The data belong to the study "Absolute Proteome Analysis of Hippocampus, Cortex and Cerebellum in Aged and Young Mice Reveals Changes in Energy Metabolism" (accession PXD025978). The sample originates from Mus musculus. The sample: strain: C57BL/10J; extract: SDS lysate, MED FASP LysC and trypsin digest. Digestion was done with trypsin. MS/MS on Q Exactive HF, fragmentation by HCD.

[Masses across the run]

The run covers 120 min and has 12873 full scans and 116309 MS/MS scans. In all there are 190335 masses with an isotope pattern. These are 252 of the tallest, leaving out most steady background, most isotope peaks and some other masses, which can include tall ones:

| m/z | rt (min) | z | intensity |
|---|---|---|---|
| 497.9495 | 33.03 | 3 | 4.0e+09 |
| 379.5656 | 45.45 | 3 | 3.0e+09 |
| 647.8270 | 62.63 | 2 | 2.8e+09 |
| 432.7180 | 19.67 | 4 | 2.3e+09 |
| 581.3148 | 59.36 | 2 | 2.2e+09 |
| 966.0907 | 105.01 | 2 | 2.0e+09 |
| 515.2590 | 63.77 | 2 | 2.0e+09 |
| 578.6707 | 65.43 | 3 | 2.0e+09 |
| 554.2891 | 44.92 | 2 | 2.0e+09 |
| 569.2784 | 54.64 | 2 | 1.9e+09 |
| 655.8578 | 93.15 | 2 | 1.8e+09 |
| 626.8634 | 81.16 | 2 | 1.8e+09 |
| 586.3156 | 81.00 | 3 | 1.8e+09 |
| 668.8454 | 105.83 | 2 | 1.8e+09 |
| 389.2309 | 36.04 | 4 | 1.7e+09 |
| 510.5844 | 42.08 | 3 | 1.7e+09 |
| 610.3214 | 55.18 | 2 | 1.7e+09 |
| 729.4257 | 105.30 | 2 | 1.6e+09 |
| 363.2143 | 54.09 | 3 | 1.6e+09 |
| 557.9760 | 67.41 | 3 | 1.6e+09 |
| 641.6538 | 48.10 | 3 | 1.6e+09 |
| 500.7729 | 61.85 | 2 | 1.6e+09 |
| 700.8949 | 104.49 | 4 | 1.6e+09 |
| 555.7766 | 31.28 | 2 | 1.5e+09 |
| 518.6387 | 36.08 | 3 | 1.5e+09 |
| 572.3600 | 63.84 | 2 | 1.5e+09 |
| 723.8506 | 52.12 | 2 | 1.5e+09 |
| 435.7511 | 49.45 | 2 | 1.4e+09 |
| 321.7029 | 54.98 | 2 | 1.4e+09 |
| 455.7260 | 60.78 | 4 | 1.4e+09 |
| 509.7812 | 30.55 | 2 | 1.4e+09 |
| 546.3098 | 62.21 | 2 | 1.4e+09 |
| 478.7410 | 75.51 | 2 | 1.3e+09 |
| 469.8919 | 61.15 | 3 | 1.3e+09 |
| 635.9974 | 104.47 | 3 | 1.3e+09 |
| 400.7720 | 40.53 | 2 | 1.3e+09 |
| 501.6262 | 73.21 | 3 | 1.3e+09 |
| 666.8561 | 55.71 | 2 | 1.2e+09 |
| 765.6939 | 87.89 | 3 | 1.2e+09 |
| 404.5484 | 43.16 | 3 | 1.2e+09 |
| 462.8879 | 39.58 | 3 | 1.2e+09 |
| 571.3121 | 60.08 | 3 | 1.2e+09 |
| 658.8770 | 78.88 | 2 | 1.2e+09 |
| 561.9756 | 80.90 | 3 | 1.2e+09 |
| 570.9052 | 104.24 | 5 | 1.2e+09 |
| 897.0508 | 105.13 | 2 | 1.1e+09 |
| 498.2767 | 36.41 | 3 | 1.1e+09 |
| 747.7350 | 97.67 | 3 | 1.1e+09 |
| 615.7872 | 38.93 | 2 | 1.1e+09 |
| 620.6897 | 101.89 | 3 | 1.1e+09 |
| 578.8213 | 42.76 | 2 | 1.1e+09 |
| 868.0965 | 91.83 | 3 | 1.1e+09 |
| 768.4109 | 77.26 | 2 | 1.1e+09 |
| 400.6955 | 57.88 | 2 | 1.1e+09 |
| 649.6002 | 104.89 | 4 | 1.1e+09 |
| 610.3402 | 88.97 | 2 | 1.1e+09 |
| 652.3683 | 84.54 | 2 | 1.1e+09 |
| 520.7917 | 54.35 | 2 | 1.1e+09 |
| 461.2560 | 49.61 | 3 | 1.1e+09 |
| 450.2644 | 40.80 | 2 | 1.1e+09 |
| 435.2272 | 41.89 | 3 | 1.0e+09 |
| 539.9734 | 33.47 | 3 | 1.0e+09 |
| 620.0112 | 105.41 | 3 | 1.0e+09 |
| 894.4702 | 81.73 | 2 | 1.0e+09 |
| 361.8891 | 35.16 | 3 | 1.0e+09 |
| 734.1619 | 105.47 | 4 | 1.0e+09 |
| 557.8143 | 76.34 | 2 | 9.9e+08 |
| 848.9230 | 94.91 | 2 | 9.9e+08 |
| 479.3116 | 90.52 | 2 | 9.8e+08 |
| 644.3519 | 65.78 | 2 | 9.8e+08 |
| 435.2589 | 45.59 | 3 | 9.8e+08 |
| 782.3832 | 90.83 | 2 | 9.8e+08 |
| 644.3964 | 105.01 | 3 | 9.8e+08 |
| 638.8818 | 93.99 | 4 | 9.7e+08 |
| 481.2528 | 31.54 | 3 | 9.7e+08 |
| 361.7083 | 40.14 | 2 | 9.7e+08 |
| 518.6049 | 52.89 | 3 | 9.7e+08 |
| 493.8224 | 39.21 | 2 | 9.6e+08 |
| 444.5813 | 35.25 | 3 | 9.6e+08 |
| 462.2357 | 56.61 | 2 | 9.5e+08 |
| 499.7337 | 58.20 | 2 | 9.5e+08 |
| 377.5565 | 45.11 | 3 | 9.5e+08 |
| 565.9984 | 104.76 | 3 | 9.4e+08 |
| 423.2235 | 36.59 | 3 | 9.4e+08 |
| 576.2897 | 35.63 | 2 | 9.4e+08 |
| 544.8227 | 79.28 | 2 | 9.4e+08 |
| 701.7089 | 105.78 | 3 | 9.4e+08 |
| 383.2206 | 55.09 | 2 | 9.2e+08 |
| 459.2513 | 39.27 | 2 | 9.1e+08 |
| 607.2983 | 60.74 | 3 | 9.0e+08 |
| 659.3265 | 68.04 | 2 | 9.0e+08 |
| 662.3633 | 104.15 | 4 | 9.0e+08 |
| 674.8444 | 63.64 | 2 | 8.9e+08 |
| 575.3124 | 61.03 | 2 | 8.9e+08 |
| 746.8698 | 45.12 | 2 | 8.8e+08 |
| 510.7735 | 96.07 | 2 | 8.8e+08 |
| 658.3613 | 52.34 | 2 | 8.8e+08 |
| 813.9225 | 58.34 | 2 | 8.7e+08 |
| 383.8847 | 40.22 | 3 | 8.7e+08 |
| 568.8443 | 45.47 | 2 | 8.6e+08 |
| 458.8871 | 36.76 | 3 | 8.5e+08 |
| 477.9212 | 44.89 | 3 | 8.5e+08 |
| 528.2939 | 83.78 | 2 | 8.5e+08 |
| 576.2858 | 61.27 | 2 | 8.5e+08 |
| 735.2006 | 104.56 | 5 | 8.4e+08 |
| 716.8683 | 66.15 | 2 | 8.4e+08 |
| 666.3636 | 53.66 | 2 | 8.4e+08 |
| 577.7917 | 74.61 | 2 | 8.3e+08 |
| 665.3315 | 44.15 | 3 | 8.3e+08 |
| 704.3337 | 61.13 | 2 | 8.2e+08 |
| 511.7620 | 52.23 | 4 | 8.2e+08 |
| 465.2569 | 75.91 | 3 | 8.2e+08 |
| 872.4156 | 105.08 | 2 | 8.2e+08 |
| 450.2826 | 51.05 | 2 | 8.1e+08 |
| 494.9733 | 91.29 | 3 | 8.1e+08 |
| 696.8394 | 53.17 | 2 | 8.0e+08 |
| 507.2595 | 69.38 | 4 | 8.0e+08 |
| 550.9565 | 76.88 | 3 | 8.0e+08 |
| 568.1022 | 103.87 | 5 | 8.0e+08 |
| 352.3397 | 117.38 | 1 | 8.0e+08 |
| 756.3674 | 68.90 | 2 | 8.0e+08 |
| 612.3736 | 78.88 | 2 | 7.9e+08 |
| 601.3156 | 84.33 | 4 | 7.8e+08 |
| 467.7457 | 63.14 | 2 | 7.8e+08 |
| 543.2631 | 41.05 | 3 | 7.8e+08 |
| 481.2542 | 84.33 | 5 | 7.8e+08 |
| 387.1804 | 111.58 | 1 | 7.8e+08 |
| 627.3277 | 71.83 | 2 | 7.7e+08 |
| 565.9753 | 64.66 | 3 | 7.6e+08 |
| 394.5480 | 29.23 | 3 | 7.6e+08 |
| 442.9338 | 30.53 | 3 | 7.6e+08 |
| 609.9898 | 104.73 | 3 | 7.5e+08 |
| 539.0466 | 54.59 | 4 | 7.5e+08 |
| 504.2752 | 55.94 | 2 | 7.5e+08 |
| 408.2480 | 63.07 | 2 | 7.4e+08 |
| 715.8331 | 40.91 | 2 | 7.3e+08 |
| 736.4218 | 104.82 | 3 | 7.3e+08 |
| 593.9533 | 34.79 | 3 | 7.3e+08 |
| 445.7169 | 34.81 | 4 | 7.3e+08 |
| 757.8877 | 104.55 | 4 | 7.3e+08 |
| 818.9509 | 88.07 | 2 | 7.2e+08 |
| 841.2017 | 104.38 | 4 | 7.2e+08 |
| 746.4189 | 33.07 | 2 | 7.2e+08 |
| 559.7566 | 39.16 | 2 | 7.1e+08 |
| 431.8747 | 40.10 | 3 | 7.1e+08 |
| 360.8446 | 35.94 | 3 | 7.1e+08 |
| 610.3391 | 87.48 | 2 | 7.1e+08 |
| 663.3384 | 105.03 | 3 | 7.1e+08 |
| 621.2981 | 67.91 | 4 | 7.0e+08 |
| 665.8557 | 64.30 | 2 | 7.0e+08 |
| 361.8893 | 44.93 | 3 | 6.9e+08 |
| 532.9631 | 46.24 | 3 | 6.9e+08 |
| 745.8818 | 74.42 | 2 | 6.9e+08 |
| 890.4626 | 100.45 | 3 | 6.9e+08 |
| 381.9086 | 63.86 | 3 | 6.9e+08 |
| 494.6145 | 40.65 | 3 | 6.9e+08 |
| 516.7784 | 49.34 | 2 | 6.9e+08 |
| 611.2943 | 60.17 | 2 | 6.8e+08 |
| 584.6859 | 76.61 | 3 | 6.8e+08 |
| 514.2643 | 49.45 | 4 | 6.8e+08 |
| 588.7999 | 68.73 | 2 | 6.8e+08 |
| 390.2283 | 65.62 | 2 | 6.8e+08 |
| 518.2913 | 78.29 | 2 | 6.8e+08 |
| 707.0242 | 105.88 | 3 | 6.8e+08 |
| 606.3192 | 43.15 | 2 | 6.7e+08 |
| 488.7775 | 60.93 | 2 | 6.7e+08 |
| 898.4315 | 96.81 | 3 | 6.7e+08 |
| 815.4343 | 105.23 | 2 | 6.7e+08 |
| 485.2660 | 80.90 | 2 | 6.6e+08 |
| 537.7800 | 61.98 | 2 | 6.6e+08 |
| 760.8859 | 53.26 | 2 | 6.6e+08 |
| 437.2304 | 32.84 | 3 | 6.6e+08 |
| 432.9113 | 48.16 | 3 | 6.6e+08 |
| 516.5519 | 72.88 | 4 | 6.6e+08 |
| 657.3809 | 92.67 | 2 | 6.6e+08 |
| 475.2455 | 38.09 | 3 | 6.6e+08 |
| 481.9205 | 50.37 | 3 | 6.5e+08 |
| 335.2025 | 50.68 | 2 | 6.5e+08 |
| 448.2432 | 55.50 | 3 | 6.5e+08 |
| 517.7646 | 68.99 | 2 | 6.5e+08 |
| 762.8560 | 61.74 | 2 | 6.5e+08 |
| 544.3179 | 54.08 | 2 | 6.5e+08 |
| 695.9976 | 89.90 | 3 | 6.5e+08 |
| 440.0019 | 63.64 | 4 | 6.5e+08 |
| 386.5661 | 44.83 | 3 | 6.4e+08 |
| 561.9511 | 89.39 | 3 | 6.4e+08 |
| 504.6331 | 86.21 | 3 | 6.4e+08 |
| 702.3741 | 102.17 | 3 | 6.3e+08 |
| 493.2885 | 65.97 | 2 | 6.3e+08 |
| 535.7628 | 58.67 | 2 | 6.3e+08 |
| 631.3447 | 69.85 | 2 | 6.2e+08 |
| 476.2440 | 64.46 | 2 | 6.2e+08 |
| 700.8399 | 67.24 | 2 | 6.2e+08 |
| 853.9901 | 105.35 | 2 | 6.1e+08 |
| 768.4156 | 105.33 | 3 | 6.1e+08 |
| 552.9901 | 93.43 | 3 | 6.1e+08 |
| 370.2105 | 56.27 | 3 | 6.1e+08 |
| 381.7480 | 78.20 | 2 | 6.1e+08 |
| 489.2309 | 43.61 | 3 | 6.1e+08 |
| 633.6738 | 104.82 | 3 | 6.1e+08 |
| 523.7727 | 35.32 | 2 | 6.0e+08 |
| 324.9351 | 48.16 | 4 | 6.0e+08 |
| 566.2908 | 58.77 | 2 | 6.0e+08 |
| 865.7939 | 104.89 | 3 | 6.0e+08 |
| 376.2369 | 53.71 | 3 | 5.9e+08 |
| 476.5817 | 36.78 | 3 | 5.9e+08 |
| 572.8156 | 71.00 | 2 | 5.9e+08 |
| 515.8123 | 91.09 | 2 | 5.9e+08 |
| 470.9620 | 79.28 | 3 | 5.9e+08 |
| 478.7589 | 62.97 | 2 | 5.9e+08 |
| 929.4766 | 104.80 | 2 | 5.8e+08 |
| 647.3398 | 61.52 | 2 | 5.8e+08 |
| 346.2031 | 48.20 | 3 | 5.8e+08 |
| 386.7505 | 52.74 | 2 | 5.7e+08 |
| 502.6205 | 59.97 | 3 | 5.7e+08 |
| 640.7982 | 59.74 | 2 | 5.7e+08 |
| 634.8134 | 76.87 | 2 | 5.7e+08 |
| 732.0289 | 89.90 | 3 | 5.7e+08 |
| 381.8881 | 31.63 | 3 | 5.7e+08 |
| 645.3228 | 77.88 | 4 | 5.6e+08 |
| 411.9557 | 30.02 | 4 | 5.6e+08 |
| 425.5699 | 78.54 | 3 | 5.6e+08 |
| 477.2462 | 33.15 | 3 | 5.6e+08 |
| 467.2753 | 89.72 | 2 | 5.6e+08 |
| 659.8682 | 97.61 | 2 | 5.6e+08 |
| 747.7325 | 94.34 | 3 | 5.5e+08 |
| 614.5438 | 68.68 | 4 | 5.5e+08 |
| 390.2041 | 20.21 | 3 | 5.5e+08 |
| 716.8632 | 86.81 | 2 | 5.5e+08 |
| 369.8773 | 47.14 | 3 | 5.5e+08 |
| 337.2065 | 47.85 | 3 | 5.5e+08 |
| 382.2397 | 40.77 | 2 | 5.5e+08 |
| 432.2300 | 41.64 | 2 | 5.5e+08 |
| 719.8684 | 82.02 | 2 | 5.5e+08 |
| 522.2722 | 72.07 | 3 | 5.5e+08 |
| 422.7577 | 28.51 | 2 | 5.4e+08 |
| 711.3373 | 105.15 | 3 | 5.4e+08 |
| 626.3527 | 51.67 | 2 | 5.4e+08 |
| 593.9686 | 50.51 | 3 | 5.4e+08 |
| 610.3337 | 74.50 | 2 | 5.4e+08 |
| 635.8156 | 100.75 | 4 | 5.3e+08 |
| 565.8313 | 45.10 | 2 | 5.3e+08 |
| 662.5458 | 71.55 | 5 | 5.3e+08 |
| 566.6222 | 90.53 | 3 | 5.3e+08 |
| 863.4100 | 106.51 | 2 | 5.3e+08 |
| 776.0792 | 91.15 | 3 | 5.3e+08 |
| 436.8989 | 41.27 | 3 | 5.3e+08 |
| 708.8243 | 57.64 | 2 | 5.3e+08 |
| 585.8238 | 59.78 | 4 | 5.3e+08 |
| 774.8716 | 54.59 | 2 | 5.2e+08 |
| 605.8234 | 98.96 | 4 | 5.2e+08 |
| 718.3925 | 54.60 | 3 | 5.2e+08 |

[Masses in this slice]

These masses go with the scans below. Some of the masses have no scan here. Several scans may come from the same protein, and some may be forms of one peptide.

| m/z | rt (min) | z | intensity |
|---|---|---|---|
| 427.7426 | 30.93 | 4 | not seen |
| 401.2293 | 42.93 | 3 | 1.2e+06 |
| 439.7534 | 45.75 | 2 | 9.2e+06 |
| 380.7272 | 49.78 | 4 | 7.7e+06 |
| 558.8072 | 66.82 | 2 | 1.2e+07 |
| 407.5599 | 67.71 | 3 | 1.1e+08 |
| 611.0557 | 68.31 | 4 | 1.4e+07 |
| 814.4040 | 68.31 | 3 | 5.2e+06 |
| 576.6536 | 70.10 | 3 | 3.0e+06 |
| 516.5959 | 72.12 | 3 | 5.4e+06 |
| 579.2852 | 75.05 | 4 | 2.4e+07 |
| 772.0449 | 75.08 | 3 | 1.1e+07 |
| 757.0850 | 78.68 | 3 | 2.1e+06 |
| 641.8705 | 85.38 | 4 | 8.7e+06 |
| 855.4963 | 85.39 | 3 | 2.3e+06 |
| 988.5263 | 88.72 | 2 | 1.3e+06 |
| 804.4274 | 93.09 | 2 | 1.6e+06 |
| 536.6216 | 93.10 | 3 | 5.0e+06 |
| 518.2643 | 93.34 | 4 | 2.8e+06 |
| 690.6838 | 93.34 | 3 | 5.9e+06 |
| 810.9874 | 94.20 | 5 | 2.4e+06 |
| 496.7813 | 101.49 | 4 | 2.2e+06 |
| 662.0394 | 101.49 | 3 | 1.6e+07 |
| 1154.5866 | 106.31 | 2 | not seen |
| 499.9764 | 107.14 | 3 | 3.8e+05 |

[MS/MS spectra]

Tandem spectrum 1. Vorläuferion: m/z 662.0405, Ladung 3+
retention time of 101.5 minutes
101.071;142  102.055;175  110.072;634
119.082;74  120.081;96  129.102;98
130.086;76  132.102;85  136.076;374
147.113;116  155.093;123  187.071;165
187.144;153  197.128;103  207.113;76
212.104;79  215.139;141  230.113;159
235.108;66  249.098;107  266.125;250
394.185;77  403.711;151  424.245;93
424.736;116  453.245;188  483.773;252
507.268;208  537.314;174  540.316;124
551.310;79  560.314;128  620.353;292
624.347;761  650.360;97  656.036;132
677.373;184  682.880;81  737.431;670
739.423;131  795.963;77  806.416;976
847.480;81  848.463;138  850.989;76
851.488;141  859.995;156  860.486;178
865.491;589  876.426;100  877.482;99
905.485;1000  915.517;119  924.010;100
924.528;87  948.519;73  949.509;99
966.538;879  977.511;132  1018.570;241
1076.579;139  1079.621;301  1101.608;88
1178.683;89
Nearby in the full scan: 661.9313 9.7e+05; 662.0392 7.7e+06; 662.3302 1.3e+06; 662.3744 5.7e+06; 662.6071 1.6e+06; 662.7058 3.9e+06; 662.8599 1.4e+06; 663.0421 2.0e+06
Explained peaks: [(905.485, "b8"), (806.416, "b7"), (966.538, "y8"), (624.347, "y5"), (737.431, "y6"), (110.072, "imm H"), (865.491, "y7"), (1079.621, "y9"), (620.353, "b5"), (483.773, "y8^2"), (266.125, "b2"), (1018.570, "b9"), (507.268, "b4"), (453.245, "b8^2"), (677.373, "b6"), (102.055, "imm E"), (537.314, "y4"), (187.071, "int. GE"), (230.113, "int. TQ"), (859.995, "y15^2"), (187.144, "int. LT-28"), (403.711, "b7^2"), (101.071, "imm Q"), (215.139, "int. LT"), (851.488, "y15-17^2"), (848.463, "y7-17"), (656.036, "prec-18^3"), (739.423, "y13^2"), (560.314, "b10^2"), (540.316, "y9^2"), (915.517, "y16-17^2"), (424.736, "y7-17^2"), (147.113, "y1"), (249.098, "b2-17"), (197.128, "int. LT-18"), (949.509, "y8-17"), (129.102, "y1-18"), (120.081, "imm F"), (424.245, "y7-18^2"), (1178.683, "y10"), (1101.608, "b10-18"), (682.880, "y12^2"), (847.480, "y7-18"), (212.104, "int. TQ-18"), (551.310, "b10-18^2"), (394.185, "b3"), (795.963, "y14^2"), (850.989, "y15-18^2"), (130.086, "y1-17"), (948.519, "y8-18")]
Peptide call: HQQLLGEVLTQLSSRFK
Match confidence: firm, 99%
Protein: Cullin-1 (Cul1, Q9WTX6)

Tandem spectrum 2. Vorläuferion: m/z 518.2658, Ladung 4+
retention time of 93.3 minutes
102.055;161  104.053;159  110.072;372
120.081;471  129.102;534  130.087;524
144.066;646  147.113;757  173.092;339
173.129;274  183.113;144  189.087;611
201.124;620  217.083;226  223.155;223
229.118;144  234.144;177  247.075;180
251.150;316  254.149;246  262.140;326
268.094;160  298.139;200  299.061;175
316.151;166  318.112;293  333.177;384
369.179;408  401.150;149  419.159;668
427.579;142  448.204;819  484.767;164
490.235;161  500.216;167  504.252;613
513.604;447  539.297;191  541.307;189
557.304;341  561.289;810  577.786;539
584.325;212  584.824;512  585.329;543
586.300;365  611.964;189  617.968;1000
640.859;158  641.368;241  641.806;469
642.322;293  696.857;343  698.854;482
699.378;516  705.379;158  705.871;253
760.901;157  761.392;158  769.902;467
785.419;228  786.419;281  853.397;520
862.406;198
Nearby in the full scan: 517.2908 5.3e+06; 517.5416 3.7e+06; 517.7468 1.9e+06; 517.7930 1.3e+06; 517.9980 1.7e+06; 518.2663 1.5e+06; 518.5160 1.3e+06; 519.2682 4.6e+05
Explained peaks: [(448.204, "y4"), (561.289, "y5"), (147.113, "y1"), (504.252, "b8^2"), (577.786, "b9^2"), (129.102, "y1-18"), (130.087, "y1-17"), (120.081, "imm F"), (333.177, "y3"), (110.072, "imm H"), (262.140, "y2"), (251.150, "b2"), (223.155, "a2"), (316.151, "y3-17"), (102.055, "imm E")]
Peptide call: HLEIFHTEFQNLLDADK
Match confidence: firm, 99%
Protein: Cullin-1 (Cul1, Q9WTX6)

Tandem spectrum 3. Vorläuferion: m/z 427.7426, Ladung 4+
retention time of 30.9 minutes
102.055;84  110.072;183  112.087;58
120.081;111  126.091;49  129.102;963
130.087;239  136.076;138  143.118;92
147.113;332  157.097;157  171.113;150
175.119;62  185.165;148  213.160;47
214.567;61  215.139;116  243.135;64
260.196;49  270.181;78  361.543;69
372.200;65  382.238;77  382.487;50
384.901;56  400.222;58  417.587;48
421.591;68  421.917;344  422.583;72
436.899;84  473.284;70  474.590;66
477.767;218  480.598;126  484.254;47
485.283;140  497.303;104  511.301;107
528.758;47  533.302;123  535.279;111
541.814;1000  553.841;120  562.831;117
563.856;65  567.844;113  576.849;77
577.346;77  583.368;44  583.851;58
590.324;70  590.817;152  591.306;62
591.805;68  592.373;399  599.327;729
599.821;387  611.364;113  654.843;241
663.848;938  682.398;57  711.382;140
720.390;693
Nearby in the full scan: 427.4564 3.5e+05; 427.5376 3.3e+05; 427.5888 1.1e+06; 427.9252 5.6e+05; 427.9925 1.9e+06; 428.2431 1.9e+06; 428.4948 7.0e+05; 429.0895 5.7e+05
Explained peaks: none
Peptide call: unknown

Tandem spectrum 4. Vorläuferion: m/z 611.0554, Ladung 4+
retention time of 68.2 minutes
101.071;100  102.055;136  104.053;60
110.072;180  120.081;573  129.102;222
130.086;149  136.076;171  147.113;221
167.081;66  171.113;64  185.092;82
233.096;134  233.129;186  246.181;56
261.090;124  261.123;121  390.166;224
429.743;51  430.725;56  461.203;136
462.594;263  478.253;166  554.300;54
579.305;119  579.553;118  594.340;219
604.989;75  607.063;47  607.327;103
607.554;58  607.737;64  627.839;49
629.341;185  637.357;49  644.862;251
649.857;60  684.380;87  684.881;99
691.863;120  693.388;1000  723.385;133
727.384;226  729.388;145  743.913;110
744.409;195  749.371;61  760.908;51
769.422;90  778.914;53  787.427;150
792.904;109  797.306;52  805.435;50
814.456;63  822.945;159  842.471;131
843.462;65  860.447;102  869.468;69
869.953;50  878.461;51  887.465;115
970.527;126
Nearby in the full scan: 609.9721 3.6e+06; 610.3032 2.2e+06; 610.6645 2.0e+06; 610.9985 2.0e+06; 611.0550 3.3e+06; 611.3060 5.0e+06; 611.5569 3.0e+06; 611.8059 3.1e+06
Explained peaks: [(693.388, "y13^2"), (120.081, "imm F"), (462.594, "y13^3"), (644.862, "y12^2"), (390.166, "int. PYE"), (129.102, "y1-18"), (147.113, "y1"), (594.340, "y11^2"), (744.409, "y14^2+i"), (233.129, "int. PY-28"), (136.076, "imm Y"), (822.945, "y16^2"), (787.427, "y15^2"), (130.086, "y1-17"), (102.055, "a1"), (461.203, "int. PYEA"), (233.096, "a2"), (842.471, "y7-17"), (261.090, "b2"), (261.123, "int. PY"), (887.465, "y17^2"), (743.913, "y14^2"), (684.881, "y13-17^2"), (684.380, "y13-18^2"), (171.113, "int. GI"), (104.053, "imm M"), (778.914, "y15-17^2"), (878.461, "y17-18^2")]
Peptide call: EMFPYEASTPTGISASCRRPIK
Match confidence: good, 90%
Protein: Lamina-associated polypeptide 2, isoforms beta/delta/epsilon/gamma (Tmpo, Q61029)
Likely co-fragmented peptide: TERQTLIQHFQAMVK [z=3] - y2 246.181, y6 723.385, b6 729.388, y7 860.447, b8 970.527

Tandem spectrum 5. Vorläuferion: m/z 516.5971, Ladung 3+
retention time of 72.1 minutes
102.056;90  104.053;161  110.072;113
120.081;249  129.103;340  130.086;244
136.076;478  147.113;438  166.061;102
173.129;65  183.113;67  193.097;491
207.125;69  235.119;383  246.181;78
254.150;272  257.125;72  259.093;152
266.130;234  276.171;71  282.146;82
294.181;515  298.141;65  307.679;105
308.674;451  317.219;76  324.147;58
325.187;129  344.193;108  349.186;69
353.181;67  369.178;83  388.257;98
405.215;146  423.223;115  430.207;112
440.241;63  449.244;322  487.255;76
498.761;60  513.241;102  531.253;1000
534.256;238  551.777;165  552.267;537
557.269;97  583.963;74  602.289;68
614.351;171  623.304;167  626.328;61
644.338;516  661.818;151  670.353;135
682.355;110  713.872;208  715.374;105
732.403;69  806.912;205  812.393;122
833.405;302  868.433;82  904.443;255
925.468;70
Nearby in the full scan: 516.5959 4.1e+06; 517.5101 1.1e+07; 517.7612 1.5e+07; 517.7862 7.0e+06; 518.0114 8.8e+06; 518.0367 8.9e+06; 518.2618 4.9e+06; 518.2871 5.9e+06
Explained peaks: none
Peptide call: no confident match

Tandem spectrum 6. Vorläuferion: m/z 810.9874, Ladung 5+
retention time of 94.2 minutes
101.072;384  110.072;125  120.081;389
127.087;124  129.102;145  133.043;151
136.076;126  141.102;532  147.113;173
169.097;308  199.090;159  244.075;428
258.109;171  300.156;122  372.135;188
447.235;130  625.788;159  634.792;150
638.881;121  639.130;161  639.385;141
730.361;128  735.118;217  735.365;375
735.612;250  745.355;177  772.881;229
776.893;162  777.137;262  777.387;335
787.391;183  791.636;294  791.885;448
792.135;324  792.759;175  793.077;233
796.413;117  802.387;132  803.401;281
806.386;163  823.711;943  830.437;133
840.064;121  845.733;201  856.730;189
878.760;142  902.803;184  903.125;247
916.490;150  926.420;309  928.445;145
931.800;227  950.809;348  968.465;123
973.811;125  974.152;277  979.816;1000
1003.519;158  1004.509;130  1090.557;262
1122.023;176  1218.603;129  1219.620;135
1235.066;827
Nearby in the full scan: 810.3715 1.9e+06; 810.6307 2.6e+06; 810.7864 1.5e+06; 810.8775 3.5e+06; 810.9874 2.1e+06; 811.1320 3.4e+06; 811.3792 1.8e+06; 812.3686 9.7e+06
Explained peaks: [(1235.066, "b24-18^2"), (120.081, "imm F"), (101.072, "imm Q"), (926.420, "b8"), (803.401, "y6"), (1090.557, "y9"), (772.881, "y14-18^2"), (845.733, "y24^3"), (147.113, "y1"), (258.109, "int. EGA"), (625.788, "b12-18^2"), (1003.519, "y8"), (916.490, "y7"), (634.792, "b12^2"), (129.102, "y1-18"), (878.760, "y25^3"), (447.235, "y3"), (1218.603, "y10"), (730.361, "y21^3"), (136.076, "imm Y"), (110.072, "imm H"), (127.087, "a2")]
Peptide call: GPQLFHMDPSGTFVQCDARAIGSASEGAQSSLQEVYHK at M+2
Match confidence: good, 90%
Protein: Proteasome subunit alpha type-5 (Psma5, Q9Z2U1)

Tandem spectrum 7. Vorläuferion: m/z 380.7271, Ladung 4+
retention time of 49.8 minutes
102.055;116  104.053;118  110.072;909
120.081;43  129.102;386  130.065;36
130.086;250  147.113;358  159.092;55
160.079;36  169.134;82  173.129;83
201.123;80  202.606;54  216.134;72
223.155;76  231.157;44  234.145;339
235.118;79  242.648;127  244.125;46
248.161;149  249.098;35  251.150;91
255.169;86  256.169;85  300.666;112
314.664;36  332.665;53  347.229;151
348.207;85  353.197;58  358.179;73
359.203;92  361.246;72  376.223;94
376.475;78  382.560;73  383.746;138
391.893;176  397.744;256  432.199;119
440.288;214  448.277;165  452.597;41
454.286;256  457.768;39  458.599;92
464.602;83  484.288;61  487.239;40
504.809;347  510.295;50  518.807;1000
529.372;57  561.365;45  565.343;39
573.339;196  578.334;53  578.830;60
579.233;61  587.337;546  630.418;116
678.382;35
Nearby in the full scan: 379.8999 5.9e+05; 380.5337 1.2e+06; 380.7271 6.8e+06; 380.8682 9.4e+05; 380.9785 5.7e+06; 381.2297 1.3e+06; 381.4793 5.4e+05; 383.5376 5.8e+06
Explained peaks: [(518.807, "b8^2"), (110.072, "imm H"), (587.337, "b9^2"), (129.102, "y1-18"), (147.113, "y1"), (234.145, "y2"), (397.744, "b6^2"), (454.286, "b7^2"), (130.086, "y1-17"), (391.893, "b9^3"), (347.229, "y3"), (242.648, "y4^2"), (102.055, "imm E"), (376.223, "prec-18^4"), (458.599, "b11^3"), (251.150, "int. HI"), (255.169, "b4^2"), (348.207, "b5^2"), (173.129, "int. IS-28"), (201.123, "int. IS"), (376.475, "prec-17^4"), (223.155, "int. HI-28"), (216.134, "y2-18"), (484.288, "y4"), (159.092, "imm W"), (578.334, "b9-18^2"), (510.295, "b8-17^2"), (120.081, "b2-17^2"), (678.382, "b5-17")]
Peptide call: RVPRWVLEHISK
Match confidence: firm, 99%
Protein: Nuclease EXOG, mitochondrial (Exog, Q8C163)

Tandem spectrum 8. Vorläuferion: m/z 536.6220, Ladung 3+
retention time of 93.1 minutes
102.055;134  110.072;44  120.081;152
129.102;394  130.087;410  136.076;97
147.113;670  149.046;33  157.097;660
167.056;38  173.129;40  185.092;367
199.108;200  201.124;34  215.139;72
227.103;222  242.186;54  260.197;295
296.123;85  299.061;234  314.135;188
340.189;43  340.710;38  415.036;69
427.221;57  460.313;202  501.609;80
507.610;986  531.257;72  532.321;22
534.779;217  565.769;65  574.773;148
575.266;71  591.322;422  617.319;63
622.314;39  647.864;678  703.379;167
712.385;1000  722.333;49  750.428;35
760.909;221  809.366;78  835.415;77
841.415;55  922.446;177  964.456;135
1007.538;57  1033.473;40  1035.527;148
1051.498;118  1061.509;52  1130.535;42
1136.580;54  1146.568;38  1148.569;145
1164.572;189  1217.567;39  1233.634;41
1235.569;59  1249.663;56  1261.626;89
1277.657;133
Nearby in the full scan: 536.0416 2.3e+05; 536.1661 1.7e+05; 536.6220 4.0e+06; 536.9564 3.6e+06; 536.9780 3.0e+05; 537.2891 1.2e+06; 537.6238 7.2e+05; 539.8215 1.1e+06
Explained peaks: [(712.385, "y12^2"), (507.610, "y13^3"), (647.864, "y11^2"), (147.113, "y1"), (157.097, "a2"), (591.322, "y10^2"), (130.087, "y1-17"), (129.102, "y1-18"), (185.092, "b2"), (260.197, "y2"), (227.103, "int. PE"), (760.909, "y13^2"), (534.779, "y9^2"), (460.313, "y4"), (199.108, "int. PE-28"), (314.135, "b3"), (703.379, "y12-18^2"), (574.773, "b10^2"), (102.055, "imm E"), (136.076, "imm Y"), (296.123, "b3-18"), (565.769, "b10-18^2"), (1235.569, "b11"), (427.221, "b4"), (841.415, "y7"), (242.186, "y2-18"), (340.189, "int. PEL"), (1130.535, "b10-18"), (173.129, "int. SL-28"), (1217.567, "b11-18"), (201.124, "int. SL")]
Peptide call: SPELLARYCDSLLK
Match confidence: firm, 99%
Protein: Cullin-1 (Cul1, Q9WTX6)

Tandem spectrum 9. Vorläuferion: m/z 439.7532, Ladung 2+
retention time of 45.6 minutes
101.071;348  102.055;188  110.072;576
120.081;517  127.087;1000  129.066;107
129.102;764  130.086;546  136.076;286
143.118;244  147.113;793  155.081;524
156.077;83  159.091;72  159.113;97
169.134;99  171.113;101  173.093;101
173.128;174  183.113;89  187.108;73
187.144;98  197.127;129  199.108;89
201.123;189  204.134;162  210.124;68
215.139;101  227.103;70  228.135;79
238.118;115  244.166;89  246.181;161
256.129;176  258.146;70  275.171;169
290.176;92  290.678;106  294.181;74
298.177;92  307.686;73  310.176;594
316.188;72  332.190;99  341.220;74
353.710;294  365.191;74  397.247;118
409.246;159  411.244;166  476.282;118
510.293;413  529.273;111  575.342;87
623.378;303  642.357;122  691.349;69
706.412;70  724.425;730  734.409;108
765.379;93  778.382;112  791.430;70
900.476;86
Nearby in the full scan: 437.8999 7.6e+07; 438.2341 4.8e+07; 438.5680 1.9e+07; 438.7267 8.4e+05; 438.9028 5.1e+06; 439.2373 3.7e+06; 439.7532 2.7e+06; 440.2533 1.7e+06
Explained peaks: [(127.087, "a2"), (147.113, "y1"), (129.102, "y1-18"), (724.425, "y6"), (310.176, "y2"), (130.086, "y1-17"), (155.081, "b2"), (510.293, "y4"), (623.378, "y5"), (353.710, "y6-18^2"), (136.076, "imm Y"), (201.123, "int. TV"), (256.129, "b3"), (173.128, "int. TV-28"), (411.244, "y7^2"), (409.246, "y3"), (197.127, "int. TL-18"), (238.118, "b3-18"), (171.113, "int. PT-28"), (215.139, "int. TL"), (187.144, "int. TL-28"), (298.177, "int. TLT-18"), (183.113, "int. TV-18"), (199.108, "int. PT"), (228.135, "a3"), (316.188, "int. TLT"), (706.412, "y6-18")]
Peptide call: GPTLTVYK
Match confidence: firm, 99%
Protein: Cullin-1 (Cul1, Q9WTX6)

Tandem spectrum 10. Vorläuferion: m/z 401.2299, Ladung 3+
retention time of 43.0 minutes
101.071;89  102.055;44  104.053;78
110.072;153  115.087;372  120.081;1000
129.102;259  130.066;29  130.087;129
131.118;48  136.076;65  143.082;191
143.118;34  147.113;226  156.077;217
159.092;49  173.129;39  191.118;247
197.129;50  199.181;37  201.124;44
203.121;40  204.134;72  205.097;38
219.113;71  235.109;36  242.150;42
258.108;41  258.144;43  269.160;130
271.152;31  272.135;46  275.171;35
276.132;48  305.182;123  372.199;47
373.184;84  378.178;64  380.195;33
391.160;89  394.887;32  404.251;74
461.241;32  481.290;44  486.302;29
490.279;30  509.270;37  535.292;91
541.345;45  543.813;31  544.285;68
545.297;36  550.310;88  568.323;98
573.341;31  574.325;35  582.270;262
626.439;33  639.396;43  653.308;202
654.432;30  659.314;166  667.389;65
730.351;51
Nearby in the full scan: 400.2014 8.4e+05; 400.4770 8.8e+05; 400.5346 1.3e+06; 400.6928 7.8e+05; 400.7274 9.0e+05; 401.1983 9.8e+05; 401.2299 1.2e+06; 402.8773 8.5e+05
Explained peaks: [(129.102, "y1-18"), (147.113, "y1"), (130.087, "y1-17"), (305.182, "y3"), (568.323, "b5"), (535.292, "y5"), (550.310, "b5-18"), (104.053, "imm M"), (404.251, "y4"), (204.134, "y2"), (667.389, "b6"), (481.290, "b4"), (639.396, "a6"), (271.152, "b2")]
Peptide call: NRPLSVMVTGK
Match confidence: firm, 99%
Protein: Actin filament-associated protein 1-like 2 (Afap1l2, Q5DTU0)

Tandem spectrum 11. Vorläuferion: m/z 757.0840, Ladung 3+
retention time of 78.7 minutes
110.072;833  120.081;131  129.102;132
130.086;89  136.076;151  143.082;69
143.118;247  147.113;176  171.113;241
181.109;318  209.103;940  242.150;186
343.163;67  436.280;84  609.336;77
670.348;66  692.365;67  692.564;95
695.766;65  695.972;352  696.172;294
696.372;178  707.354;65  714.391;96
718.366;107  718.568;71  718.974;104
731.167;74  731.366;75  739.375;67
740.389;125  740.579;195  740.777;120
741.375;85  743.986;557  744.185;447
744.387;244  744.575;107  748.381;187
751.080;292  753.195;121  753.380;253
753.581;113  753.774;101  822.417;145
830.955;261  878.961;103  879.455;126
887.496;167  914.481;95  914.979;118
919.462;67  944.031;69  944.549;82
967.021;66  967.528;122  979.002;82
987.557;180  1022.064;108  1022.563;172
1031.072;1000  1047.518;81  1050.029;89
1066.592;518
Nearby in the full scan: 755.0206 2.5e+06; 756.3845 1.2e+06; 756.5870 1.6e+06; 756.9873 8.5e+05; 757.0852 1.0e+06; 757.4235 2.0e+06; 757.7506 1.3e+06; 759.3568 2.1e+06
Explained peaks: [(1031.072, "y18^2"), (209.103, "b2"), (110.072, "imm H"), (1066.592, "y19^2"), (181.109, "a2"), (751.080, "prec-18^3"), (830.955, "y14^2"), (987.557, "y17^2"), (147.113, "y1"), (1022.563, "y18-17^2"), (887.496, "y15^2"), (129.102, "y1-18"), (120.081, "imm F"), (1022.064, "y18-18^2"), (130.086, "y1-17"), (436.280, "y7^2"), (609.336, "b6"), (944.031, "y16^2")]
Peptide call: HASSILPITEFSDITRRTPK
Match confidence: good, 90%
Protein: Lamina-associated polypeptide 2, isoforms beta/delta/epsilon/gamma (Tmpo, Q61029)

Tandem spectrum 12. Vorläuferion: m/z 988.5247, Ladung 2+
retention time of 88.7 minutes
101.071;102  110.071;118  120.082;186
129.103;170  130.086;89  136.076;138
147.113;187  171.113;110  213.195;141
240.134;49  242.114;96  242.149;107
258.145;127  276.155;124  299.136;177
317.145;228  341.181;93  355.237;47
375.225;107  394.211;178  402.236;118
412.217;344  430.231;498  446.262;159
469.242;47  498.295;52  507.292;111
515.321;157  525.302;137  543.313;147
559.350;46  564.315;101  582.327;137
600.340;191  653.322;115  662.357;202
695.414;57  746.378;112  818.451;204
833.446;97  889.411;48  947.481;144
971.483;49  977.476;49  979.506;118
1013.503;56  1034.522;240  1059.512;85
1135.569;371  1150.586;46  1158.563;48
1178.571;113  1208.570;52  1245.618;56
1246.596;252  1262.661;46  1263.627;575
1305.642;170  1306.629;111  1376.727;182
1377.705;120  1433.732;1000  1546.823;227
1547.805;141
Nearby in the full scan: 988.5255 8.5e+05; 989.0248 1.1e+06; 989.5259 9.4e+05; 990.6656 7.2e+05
Explained peaks: [(1433.732, "y14"), (1263.627, "y12"), (430.231, "b5"), (1135.569, "y11"), (412.217, "b5-18"), (1246.596, "y12-17"), (1034.522, "y10"), (317.145, "int. QTS"), (1546.823, "y15"), (818.451, "y8"), (662.357, "y6"), (600.340, "b7"), (147.113, "y1"), (1376.727, "y13"), (299.136, "int. QTS-18"), (129.103, "y1-18"), (446.262, "y4"), (515.321, "a6"), (543.313, "b6"), (947.481, "y9"), (582.327, "b7-18"), (525.302, "b6-18"), (258.145, "b3"), (276.155, "y2"), (979.506, "prec-18^2"), (402.236, "a5"), (171.113, "b2"), (375.225, "y3"), (242.149, "int. IQ"), (101.071, "imm Q"), (341.181, "b4-18"), (130.086, "y1-17"), (695.414, "b8-18"), (1245.618, "y12-18"), (240.134, "b3-18"), (355.237, "int. AIGI"), (559.350, "y5")]
Peptide call: LGSTAIGIQTSEGVCLAVEK
Match confidence: firm, 99%
Protein: Proteasome subunit alpha type-5 (Psma5, Q9Z2U1)

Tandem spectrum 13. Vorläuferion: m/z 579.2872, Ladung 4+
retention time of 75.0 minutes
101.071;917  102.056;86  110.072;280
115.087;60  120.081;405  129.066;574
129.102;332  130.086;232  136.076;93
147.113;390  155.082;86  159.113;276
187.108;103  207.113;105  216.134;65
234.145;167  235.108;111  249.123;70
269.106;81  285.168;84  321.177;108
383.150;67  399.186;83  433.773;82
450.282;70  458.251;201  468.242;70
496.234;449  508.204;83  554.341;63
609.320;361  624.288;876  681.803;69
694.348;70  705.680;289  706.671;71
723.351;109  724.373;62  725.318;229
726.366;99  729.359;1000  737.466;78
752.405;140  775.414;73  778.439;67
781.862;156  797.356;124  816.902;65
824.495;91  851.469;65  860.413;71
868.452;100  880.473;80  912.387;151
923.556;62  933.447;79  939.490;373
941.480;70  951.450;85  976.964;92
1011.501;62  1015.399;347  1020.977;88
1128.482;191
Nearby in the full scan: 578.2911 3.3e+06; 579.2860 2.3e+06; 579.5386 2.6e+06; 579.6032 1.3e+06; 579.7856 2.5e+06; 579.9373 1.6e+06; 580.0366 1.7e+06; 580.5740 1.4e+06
Explained peaks: [(729.359, "y19^3"), (101.071, "a2"), (624.288, "y10^2"), (129.066, "b2"), (120.081, "imm F"), (147.113, "y1"), (129.102, "y1-18"), (705.680, "y18^3"), (130.086, "y1-17"), (725.318, "y12^2"), (234.145, "y2"), (781.862, "y13^2"), (752.405, "b8"), (235.108, "int. SF"), (321.177, "y3"), (207.113, "b5^2"), (1020.977, "y17-17^2"), (102.056, "imm E"), (951.450, "y16^2"), (285.168, "int. AGR"), (468.242, "y4"), (681.803, "y11^2"), (216.134, "y2-18")]
Peptide call: GAAGRPLELSDFRMEESFSSK
Match confidence: firm, 99%
Protein: Lamina-associated polypeptide 2, isoforms beta/delta/epsilon/gamma (Tmpo, Q61029)

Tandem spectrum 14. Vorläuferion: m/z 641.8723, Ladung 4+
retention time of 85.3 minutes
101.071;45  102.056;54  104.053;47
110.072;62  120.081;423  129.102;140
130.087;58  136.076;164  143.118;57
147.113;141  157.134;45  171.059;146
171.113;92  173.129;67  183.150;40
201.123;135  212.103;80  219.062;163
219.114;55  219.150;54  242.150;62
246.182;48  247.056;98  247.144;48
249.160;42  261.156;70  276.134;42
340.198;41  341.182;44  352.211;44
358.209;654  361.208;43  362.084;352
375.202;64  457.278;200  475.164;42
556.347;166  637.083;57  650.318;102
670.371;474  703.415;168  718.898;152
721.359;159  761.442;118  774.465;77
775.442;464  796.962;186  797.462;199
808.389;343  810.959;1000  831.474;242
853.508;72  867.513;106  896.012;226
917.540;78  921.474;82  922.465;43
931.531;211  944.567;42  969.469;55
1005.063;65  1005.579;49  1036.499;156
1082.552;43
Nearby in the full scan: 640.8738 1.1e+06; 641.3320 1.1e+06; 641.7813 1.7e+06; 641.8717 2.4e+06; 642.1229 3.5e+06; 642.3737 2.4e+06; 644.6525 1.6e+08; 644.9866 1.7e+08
Explained peaks: [(810.959, "b15^2"), (358.209, "y3"), (670.371, "b12^2"), (775.442, "b14^2"), (120.081, "imm F"), (831.474, "y8"), (896.012, "b17^2"), (931.531, "b18^2"), (457.278, "y4"), (703.415, "y6"), (556.347, "y5"), (718.898, "b13^2"), (147.113, "y1"), (129.102, "y1-18"), (171.113, "int. LG"), (212.103, "int. PN"), (261.156, "y2"), (1005.063, "b19^2"), (375.202, "int. GAFV"), (242.150, "int. ALG"), (130.087, "y1-17"), (143.118, "int. LG-28"), (219.114, "int. AF"), (102.056, "imm E"), (219.150, "int. FV-28"), (1005.579, "b9-17"), (247.144, "int. FV"), (352.211, "y6^2"), (341.182, "y3-17"), (276.134, "int. GAF"), (944.567, "y9"), (340.198, "y3-18")]
Peptide call: VILARRSPESTEPLALGAFVVPNK
Match confidence: firm, 99%
Protein: Nuclease EXOG, mitochondrial (Exog, Q8C163)

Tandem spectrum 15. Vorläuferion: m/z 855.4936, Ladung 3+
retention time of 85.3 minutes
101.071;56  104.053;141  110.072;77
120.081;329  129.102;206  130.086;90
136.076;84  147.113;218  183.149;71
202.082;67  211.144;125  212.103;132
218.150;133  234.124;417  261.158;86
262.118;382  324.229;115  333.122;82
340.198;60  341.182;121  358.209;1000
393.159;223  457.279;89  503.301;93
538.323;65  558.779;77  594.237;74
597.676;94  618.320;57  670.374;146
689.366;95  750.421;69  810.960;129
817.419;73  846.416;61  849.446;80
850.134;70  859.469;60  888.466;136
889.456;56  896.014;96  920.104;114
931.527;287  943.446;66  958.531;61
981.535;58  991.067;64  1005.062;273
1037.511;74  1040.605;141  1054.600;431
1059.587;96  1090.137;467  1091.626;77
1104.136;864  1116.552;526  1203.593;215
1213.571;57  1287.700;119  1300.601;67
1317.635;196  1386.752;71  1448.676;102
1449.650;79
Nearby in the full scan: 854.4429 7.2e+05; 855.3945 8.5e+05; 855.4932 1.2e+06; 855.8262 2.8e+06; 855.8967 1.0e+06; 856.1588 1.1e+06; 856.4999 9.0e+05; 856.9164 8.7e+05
The same neutral mass as scan 14, at another charge and at about the same time. Recurring here: that scan's b15^2, b17^2, b18^2, b19^2, y1, y2, y3 and y4.
Explained peaks: [(358.209, "y3"), (1104.136, "b21^2"), (1054.600, "b20^2"), (120.081, "imm F"), (931.527, "b18^2"), (1005.062, "b19^2"), (147.113, "y1"), (129.102, "y1-18"), (670.374, "b12^2"), (212.103, "int. PN"), (810.960, "b15^2"), (211.144, "int. PL"), (341.182, "y3-17"), (896.014, "b17^2"), (503.301, "b9-17^2"), (130.086, "y1-17"), (457.279, "y4"), (261.158, "y2"), (1091.626, "b10-18"), (183.149, "int. PL-28"), (340.198, "y3-18")]
Peptide call: VILARRSPESTEPLALGAFVVPNK
Match confidence: good, 90%
Protein: Nuclease EXOG, mitochondrial (Exog, Q8C163)
Likely co-fragmented peptide: NFMNSPMAQADWVAK [z=2] - y2 218.150, b2 262.118, b3 393.159, b5 594.237, y6 689.366, y7 817.419, y8 888.466, y10 1116.552, y11 1203.593, y12 1317.635, y13 1448.676

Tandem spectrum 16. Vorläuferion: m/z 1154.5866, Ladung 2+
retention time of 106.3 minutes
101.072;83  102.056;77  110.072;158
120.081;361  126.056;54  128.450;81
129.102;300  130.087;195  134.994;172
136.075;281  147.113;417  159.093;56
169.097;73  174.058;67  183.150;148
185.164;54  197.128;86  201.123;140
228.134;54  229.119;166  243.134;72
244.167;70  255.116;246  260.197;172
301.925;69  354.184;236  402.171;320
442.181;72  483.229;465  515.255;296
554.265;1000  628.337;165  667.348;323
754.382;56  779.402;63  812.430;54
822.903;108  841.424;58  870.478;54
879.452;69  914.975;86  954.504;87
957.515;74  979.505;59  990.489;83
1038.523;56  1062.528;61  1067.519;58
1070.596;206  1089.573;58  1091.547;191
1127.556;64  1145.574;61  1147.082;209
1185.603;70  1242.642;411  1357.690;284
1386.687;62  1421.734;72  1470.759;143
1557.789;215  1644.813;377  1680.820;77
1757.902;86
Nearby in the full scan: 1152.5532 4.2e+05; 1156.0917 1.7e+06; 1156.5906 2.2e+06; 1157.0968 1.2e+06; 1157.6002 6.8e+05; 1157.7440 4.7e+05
Explained peaks: none
Peptide call: unknown

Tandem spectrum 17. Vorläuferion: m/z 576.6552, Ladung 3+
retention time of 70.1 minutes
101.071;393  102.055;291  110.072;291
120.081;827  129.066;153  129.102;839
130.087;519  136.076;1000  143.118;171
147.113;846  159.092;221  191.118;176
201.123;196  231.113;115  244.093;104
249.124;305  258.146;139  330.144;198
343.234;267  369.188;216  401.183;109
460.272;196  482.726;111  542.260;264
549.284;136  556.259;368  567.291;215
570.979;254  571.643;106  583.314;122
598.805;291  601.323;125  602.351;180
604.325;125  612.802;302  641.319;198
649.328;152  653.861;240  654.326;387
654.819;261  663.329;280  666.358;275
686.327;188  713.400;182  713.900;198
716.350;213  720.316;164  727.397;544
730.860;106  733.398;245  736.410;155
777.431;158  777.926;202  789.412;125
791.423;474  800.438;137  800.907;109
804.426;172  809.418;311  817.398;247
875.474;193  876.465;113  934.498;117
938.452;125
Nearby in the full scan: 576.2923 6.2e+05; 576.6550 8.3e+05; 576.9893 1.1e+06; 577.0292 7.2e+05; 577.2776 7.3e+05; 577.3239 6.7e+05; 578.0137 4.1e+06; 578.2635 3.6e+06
Explained peaks: [(147.113, "y1"), (129.102, "y1-18"), (120.081, "imm F"), (727.397, "b12^2"), (130.087, "y1-17"), (791.423, "b13^2"), (101.071, "imm Q"), (809.418, "b7"), (102.055, "imm E"), (570.979, "prec-17^3"), (653.861, "b11^2"), (369.188, "b3"), (460.272, "y7^2"), (258.146, "y2-17"), (604.325, "b10^2")]
Peptide call: RPDITPELREVFQK
Match confidence: firm, 99%
Protein: Alpha-1-acid glycoprotein 1 (Orm1, Q60590) (or a close relative)
Likely co-fragmented peptide: TNERRGFCFITYTDEEPVK [z=4] - y3 343.234, y5 601.323, y6 716.350, y7 817.398

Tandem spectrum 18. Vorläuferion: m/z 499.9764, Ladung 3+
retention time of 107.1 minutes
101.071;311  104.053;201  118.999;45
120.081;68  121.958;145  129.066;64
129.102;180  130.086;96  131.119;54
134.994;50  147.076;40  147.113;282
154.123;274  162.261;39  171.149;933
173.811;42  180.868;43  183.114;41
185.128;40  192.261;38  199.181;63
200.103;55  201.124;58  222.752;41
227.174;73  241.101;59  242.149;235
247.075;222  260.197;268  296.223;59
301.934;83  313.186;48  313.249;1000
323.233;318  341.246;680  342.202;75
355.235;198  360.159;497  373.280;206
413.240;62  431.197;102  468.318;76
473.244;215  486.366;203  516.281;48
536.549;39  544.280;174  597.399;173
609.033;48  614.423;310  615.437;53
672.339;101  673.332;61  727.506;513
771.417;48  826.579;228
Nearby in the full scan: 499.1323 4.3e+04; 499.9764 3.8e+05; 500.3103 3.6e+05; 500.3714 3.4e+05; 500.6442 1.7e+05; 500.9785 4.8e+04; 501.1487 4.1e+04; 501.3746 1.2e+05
Explained peaks: [(727.506, "y6"), (360.159, "b3"), (101.071, "imm Q"), (614.423, "y5"), (147.113, "y1"), (260.197, "y2"), (826.579, "y7"), (247.075, "b2"), (473.244, "b4"), (373.280, "y3"), (486.366, "y4"), (104.053, "imm M"), (355.235, "int. LQI"), (129.102, "y1-18"), (544.280, "b5"), (597.399, "y5-17"), (672.339, "b6"), (130.086, "y1-17"), (468.318, "int. LQIL"), (342.202, "int. DIL"), (413.240, "int. DILA"), (771.417, "b7"), (313.186, "int. LAQ")]
Peptide call: MDILAQVLQILLK
Match confidence: firm, 99%
Protein: Cullin-1 (Cul1, Q9WTX6)

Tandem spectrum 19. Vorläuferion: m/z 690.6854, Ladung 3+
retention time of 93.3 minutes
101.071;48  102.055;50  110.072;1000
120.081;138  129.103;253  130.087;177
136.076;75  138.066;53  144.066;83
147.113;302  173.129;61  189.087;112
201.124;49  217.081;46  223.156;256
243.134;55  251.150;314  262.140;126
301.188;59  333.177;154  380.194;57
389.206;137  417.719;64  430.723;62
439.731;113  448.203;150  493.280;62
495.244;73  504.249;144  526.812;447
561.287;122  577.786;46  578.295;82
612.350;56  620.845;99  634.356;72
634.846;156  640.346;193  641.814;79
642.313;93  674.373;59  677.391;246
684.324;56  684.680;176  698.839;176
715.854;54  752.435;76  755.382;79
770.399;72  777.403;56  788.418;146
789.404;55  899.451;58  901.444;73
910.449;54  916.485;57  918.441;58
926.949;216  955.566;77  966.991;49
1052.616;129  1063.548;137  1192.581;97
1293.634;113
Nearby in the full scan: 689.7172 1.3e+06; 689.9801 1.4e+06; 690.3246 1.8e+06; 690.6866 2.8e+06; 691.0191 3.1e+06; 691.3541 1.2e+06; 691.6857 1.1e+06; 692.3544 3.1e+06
Same neutral mass as scan 2, at another charge and at about the same time. The peaks in common include scan 2's b2, b8^2, b9^2, y1, y2, y3, y4 and y5.
Explained peaks: [(110.072, "imm H"), (251.150, "b2"), (147.113, "y1"), (223.156, "a2"), (129.103, "y1-18"), (640.346, "b5"), (130.087, "y1-17"), (684.680, "prec-18^3"), (698.839, "b11^2"), (333.177, "y3"), (448.203, "y4"), (788.418, "y7"), (504.249, "b8^2"), (120.081, "imm F"), (1063.548, "y9"), (389.206, "b6^2"), (262.140, "y2"), (561.287, "y5"), (439.731, "b7^2"), (1293.634, "y11"), (1192.581, "y10"), (642.313, "b10^2+i"), (641.814, "b10^2"), (755.382, "b12^2"), (901.444, "y15-18^2"), (495.244, "b8-18^2"), (770.399, "y7-18"), (493.280, "b4"), (430.723, "b7-18^2"), (674.373, "y6"), (899.451, "y8-17"), (916.485, "y8"), (380.194, "b3"), (777.403, "b6"), (612.350, "a5"), (243.134, "int. LE"), (715.854, "y12^2"), (910.449, "y15^2"), (102.055, "imm E"), (966.991, "y16^2"), (101.071, "imm Q"), (577.786, "b9^2")]
Peptide call: HLEIFHTEFQNLLDADK
Match confidence: firm, 99%
Protein: Cullin-1 (Cul1, Q9WTX6)

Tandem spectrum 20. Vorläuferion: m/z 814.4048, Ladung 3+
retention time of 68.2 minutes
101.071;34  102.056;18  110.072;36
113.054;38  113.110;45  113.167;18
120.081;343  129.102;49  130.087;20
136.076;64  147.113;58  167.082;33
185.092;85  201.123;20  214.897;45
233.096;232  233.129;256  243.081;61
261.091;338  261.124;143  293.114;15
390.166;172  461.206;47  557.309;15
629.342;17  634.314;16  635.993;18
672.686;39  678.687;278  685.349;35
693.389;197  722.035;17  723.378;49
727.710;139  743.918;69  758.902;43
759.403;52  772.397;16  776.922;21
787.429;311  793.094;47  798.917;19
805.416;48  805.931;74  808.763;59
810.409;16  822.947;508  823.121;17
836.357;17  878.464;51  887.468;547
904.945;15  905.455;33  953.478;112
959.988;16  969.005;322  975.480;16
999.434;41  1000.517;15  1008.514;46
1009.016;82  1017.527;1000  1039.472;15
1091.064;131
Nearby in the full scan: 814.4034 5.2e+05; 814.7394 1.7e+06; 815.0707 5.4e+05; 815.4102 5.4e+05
The same neutral mass as scan 4, at another charge and at about the same time. The peaks in common include scan 4's b2, y1, y13^2, y14^2, y15^2, y16^2 and y17^2.
Explained peaks: [(1017.527, "y19^2"), (887.468, "y17^2"), (822.947, "y16^2"), (120.081, "imm F"), (261.091, "b2"), (969.005, "y18^2"), (787.429, "y15^2"), (678.687, "y19^3"), (233.129, "int. PY-28"), (233.096, "a2"), (693.389, "y13^2"), (390.166, "int. PYE"), (261.124, "int. PY"), (727.710, "y20^3"), (1091.064, "y20^2"), (1009.016, "y19-17^2"), (743.918, "y14^2"), (136.076, "imm Y"), (243.081, "b2-18"), (147.113, "y1"), (878.464, "y17-18^2"), (129.102, "y1-18"), (461.206, "int. PYEA"), (1008.514, "y19-18^2"), (130.087, "y1-17"), (201.123, "int. IS"), (102.056, "a1"), (959.988, "y18-18^2"), (293.114, "int. YE"), (557.309, "y10-17^2")]
Peptide call: EMFPYEASTPTGISASCRRPIK
Match confidence: good, 90%
Protein: Lamina-associated polypeptide 2, isoforms beta/delta/epsilon/gamma (Tmpo, Q61029)

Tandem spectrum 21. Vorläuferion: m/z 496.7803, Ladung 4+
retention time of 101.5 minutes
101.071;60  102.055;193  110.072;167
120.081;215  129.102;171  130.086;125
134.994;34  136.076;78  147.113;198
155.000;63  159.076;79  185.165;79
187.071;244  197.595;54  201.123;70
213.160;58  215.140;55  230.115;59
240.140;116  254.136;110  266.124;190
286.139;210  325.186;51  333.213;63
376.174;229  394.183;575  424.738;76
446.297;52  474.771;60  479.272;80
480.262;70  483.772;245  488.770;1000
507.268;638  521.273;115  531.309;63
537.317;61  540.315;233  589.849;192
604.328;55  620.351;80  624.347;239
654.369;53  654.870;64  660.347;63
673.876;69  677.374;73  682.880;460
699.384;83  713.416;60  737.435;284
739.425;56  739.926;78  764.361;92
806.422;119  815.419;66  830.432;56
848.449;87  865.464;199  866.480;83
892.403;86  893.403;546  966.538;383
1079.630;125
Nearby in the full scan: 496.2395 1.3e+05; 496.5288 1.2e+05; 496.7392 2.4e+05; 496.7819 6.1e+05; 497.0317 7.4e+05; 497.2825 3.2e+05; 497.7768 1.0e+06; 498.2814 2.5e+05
Same neutral mass as scan 1, at another charge and at about the same time. Shared peaks include that scan's y5, y6, y8, y8^2, y9, y9^2, y12^2 and y13^2.
Explained peaks: [(507.268, "b4"), (394.183, "b3"), (682.880, "y12^2"), (966.538, "y8"), (737.435, "y6"), (483.772, "y8^2"), (187.071, "int. GE"), (624.347, "y5"), (540.315, "y9^2"), (376.174, "b3-18"), (120.081, "imm F"), (286.139, "int. GEV"), (147.113, "y1"), (102.055, "imm E"), (589.849, "y10^2"), (266.124, "b2"), (129.102, "y1-18"), (110.072, "imm H"), (1079.630, "y9"), (130.086, "y1-17"), (806.422, "b7"), (254.136, "b4^2"), (620.351, "b5"), (479.272, "a4"), (185.165, "int. VL-28"), (159.076, "int. GE-28"), (739.926, "y13^2+i"), (424.738, "y7-17^2"), (677.374, "b6"), (201.123, "int. LS"), (673.876, "y12-18^2"), (654.870, "y11^2+i"), (531.309, "y9-18^2"), (660.347, "b6-17"), (537.317, "y4"), (474.771, "y8-18^2"), (101.071, "imm Q"), (230.115, "int. TQ"), (213.160, "int. VL"), (739.425, "y13^2"), (215.140, "int. LT"), (197.595, "b3^2"), (654.369, "y11^2")]
Peptide call: HQQLLGEVLTQLSSRFK
Match confidence: firm, 99%
Protein: Cullin-1 (Cul1, Q9WTX6)

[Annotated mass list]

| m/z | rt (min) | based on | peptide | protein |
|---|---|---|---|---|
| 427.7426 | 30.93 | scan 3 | not assigned | - |
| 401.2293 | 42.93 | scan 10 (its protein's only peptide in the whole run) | NRPLSVMVTGK | Afap1l2 (rests on one peptide) |
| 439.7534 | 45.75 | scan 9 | GPTLTVYK | Cul1 |
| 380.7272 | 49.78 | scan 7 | RVPRWVLEHISK | Exog |
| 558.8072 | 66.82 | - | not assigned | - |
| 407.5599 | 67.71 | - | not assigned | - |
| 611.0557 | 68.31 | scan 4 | EMFPYEASTPTGISASCRRPIK | Tmpo |
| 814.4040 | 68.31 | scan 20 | EMFPYEASTPTGISASCRRPIK | Tmpo |
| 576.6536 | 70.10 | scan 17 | RPDITPELREVFQK | Orm1 (or a close relative) |
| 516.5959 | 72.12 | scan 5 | not assigned | - |
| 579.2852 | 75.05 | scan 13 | GAAGRPLELSDFRMEESFSSK | Tmpo |
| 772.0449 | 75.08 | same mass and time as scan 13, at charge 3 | GAAGRPLELSDFRMEESFSSK | Tmpo |
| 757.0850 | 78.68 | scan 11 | HASSILPITEFSDITRRTPK | Tmpo |
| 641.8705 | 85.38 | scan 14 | VILARRSPESTEPLALGAFVVPNK | Exog |
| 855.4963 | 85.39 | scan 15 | VILARRSPESTEPLALGAFVVPNK | Exog |
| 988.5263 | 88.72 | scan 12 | LGSTAIGIQTSEGVCLAVEK | Psma5 |
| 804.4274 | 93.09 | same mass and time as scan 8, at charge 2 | SPELLARYCDSLLK | Cul1 |
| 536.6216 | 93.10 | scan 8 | SPELLARYCDSLLK | Cul1 |
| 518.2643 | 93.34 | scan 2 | HLEIFHTEFQNLLDADK | Cul1 |
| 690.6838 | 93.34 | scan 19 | HLEIFHTEFQNLLDADK | Cul1 |
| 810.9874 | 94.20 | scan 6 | GPQLFHMDPSGTFVQCDARAIGSASEGAQSSLQEVYHK at M+2 | Psma5 |
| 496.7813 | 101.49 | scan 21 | HQQLLGEVLTQLSSRFK | Cul1 |
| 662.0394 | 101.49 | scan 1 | HQQLLGEVLTQLSSRFK | Cul1 |
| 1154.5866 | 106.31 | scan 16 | not assigned | - |
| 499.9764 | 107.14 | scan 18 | MDILAQVLQILLK | Cul1 |

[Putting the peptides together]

- Scans 1, 2, 8, 9, 18, 19 and 21: 5 peptides of Cullin-1 (Cul1, Q9WTX6). These scans cover residues 222-229, 299-315, 418-431, 633-645 and 727-743 of its 776 residues.
- Scans 4, 11, 13 and 20: 3 peptides of Lamina-associated polypeptide 2, isoforms beta/delta/epsilon/gamma (Tmpo, Q61029). These scans cover residues 303-322 and 346-388 of its 452 residues.
- Scans 6 and 12: 2 peptides of Proteasome subunit alpha type-5 (Psma5, Q9Z2U1). These scans cover residues 33-52 and 150-187 of its 241 residues.
- Scans 7, 14 and 15: 2 peptides of Nuclease EXOG, mitochondrial (Exog, Q8C163). These scans cover residues 89-100 and 231-254 of its 368 residues.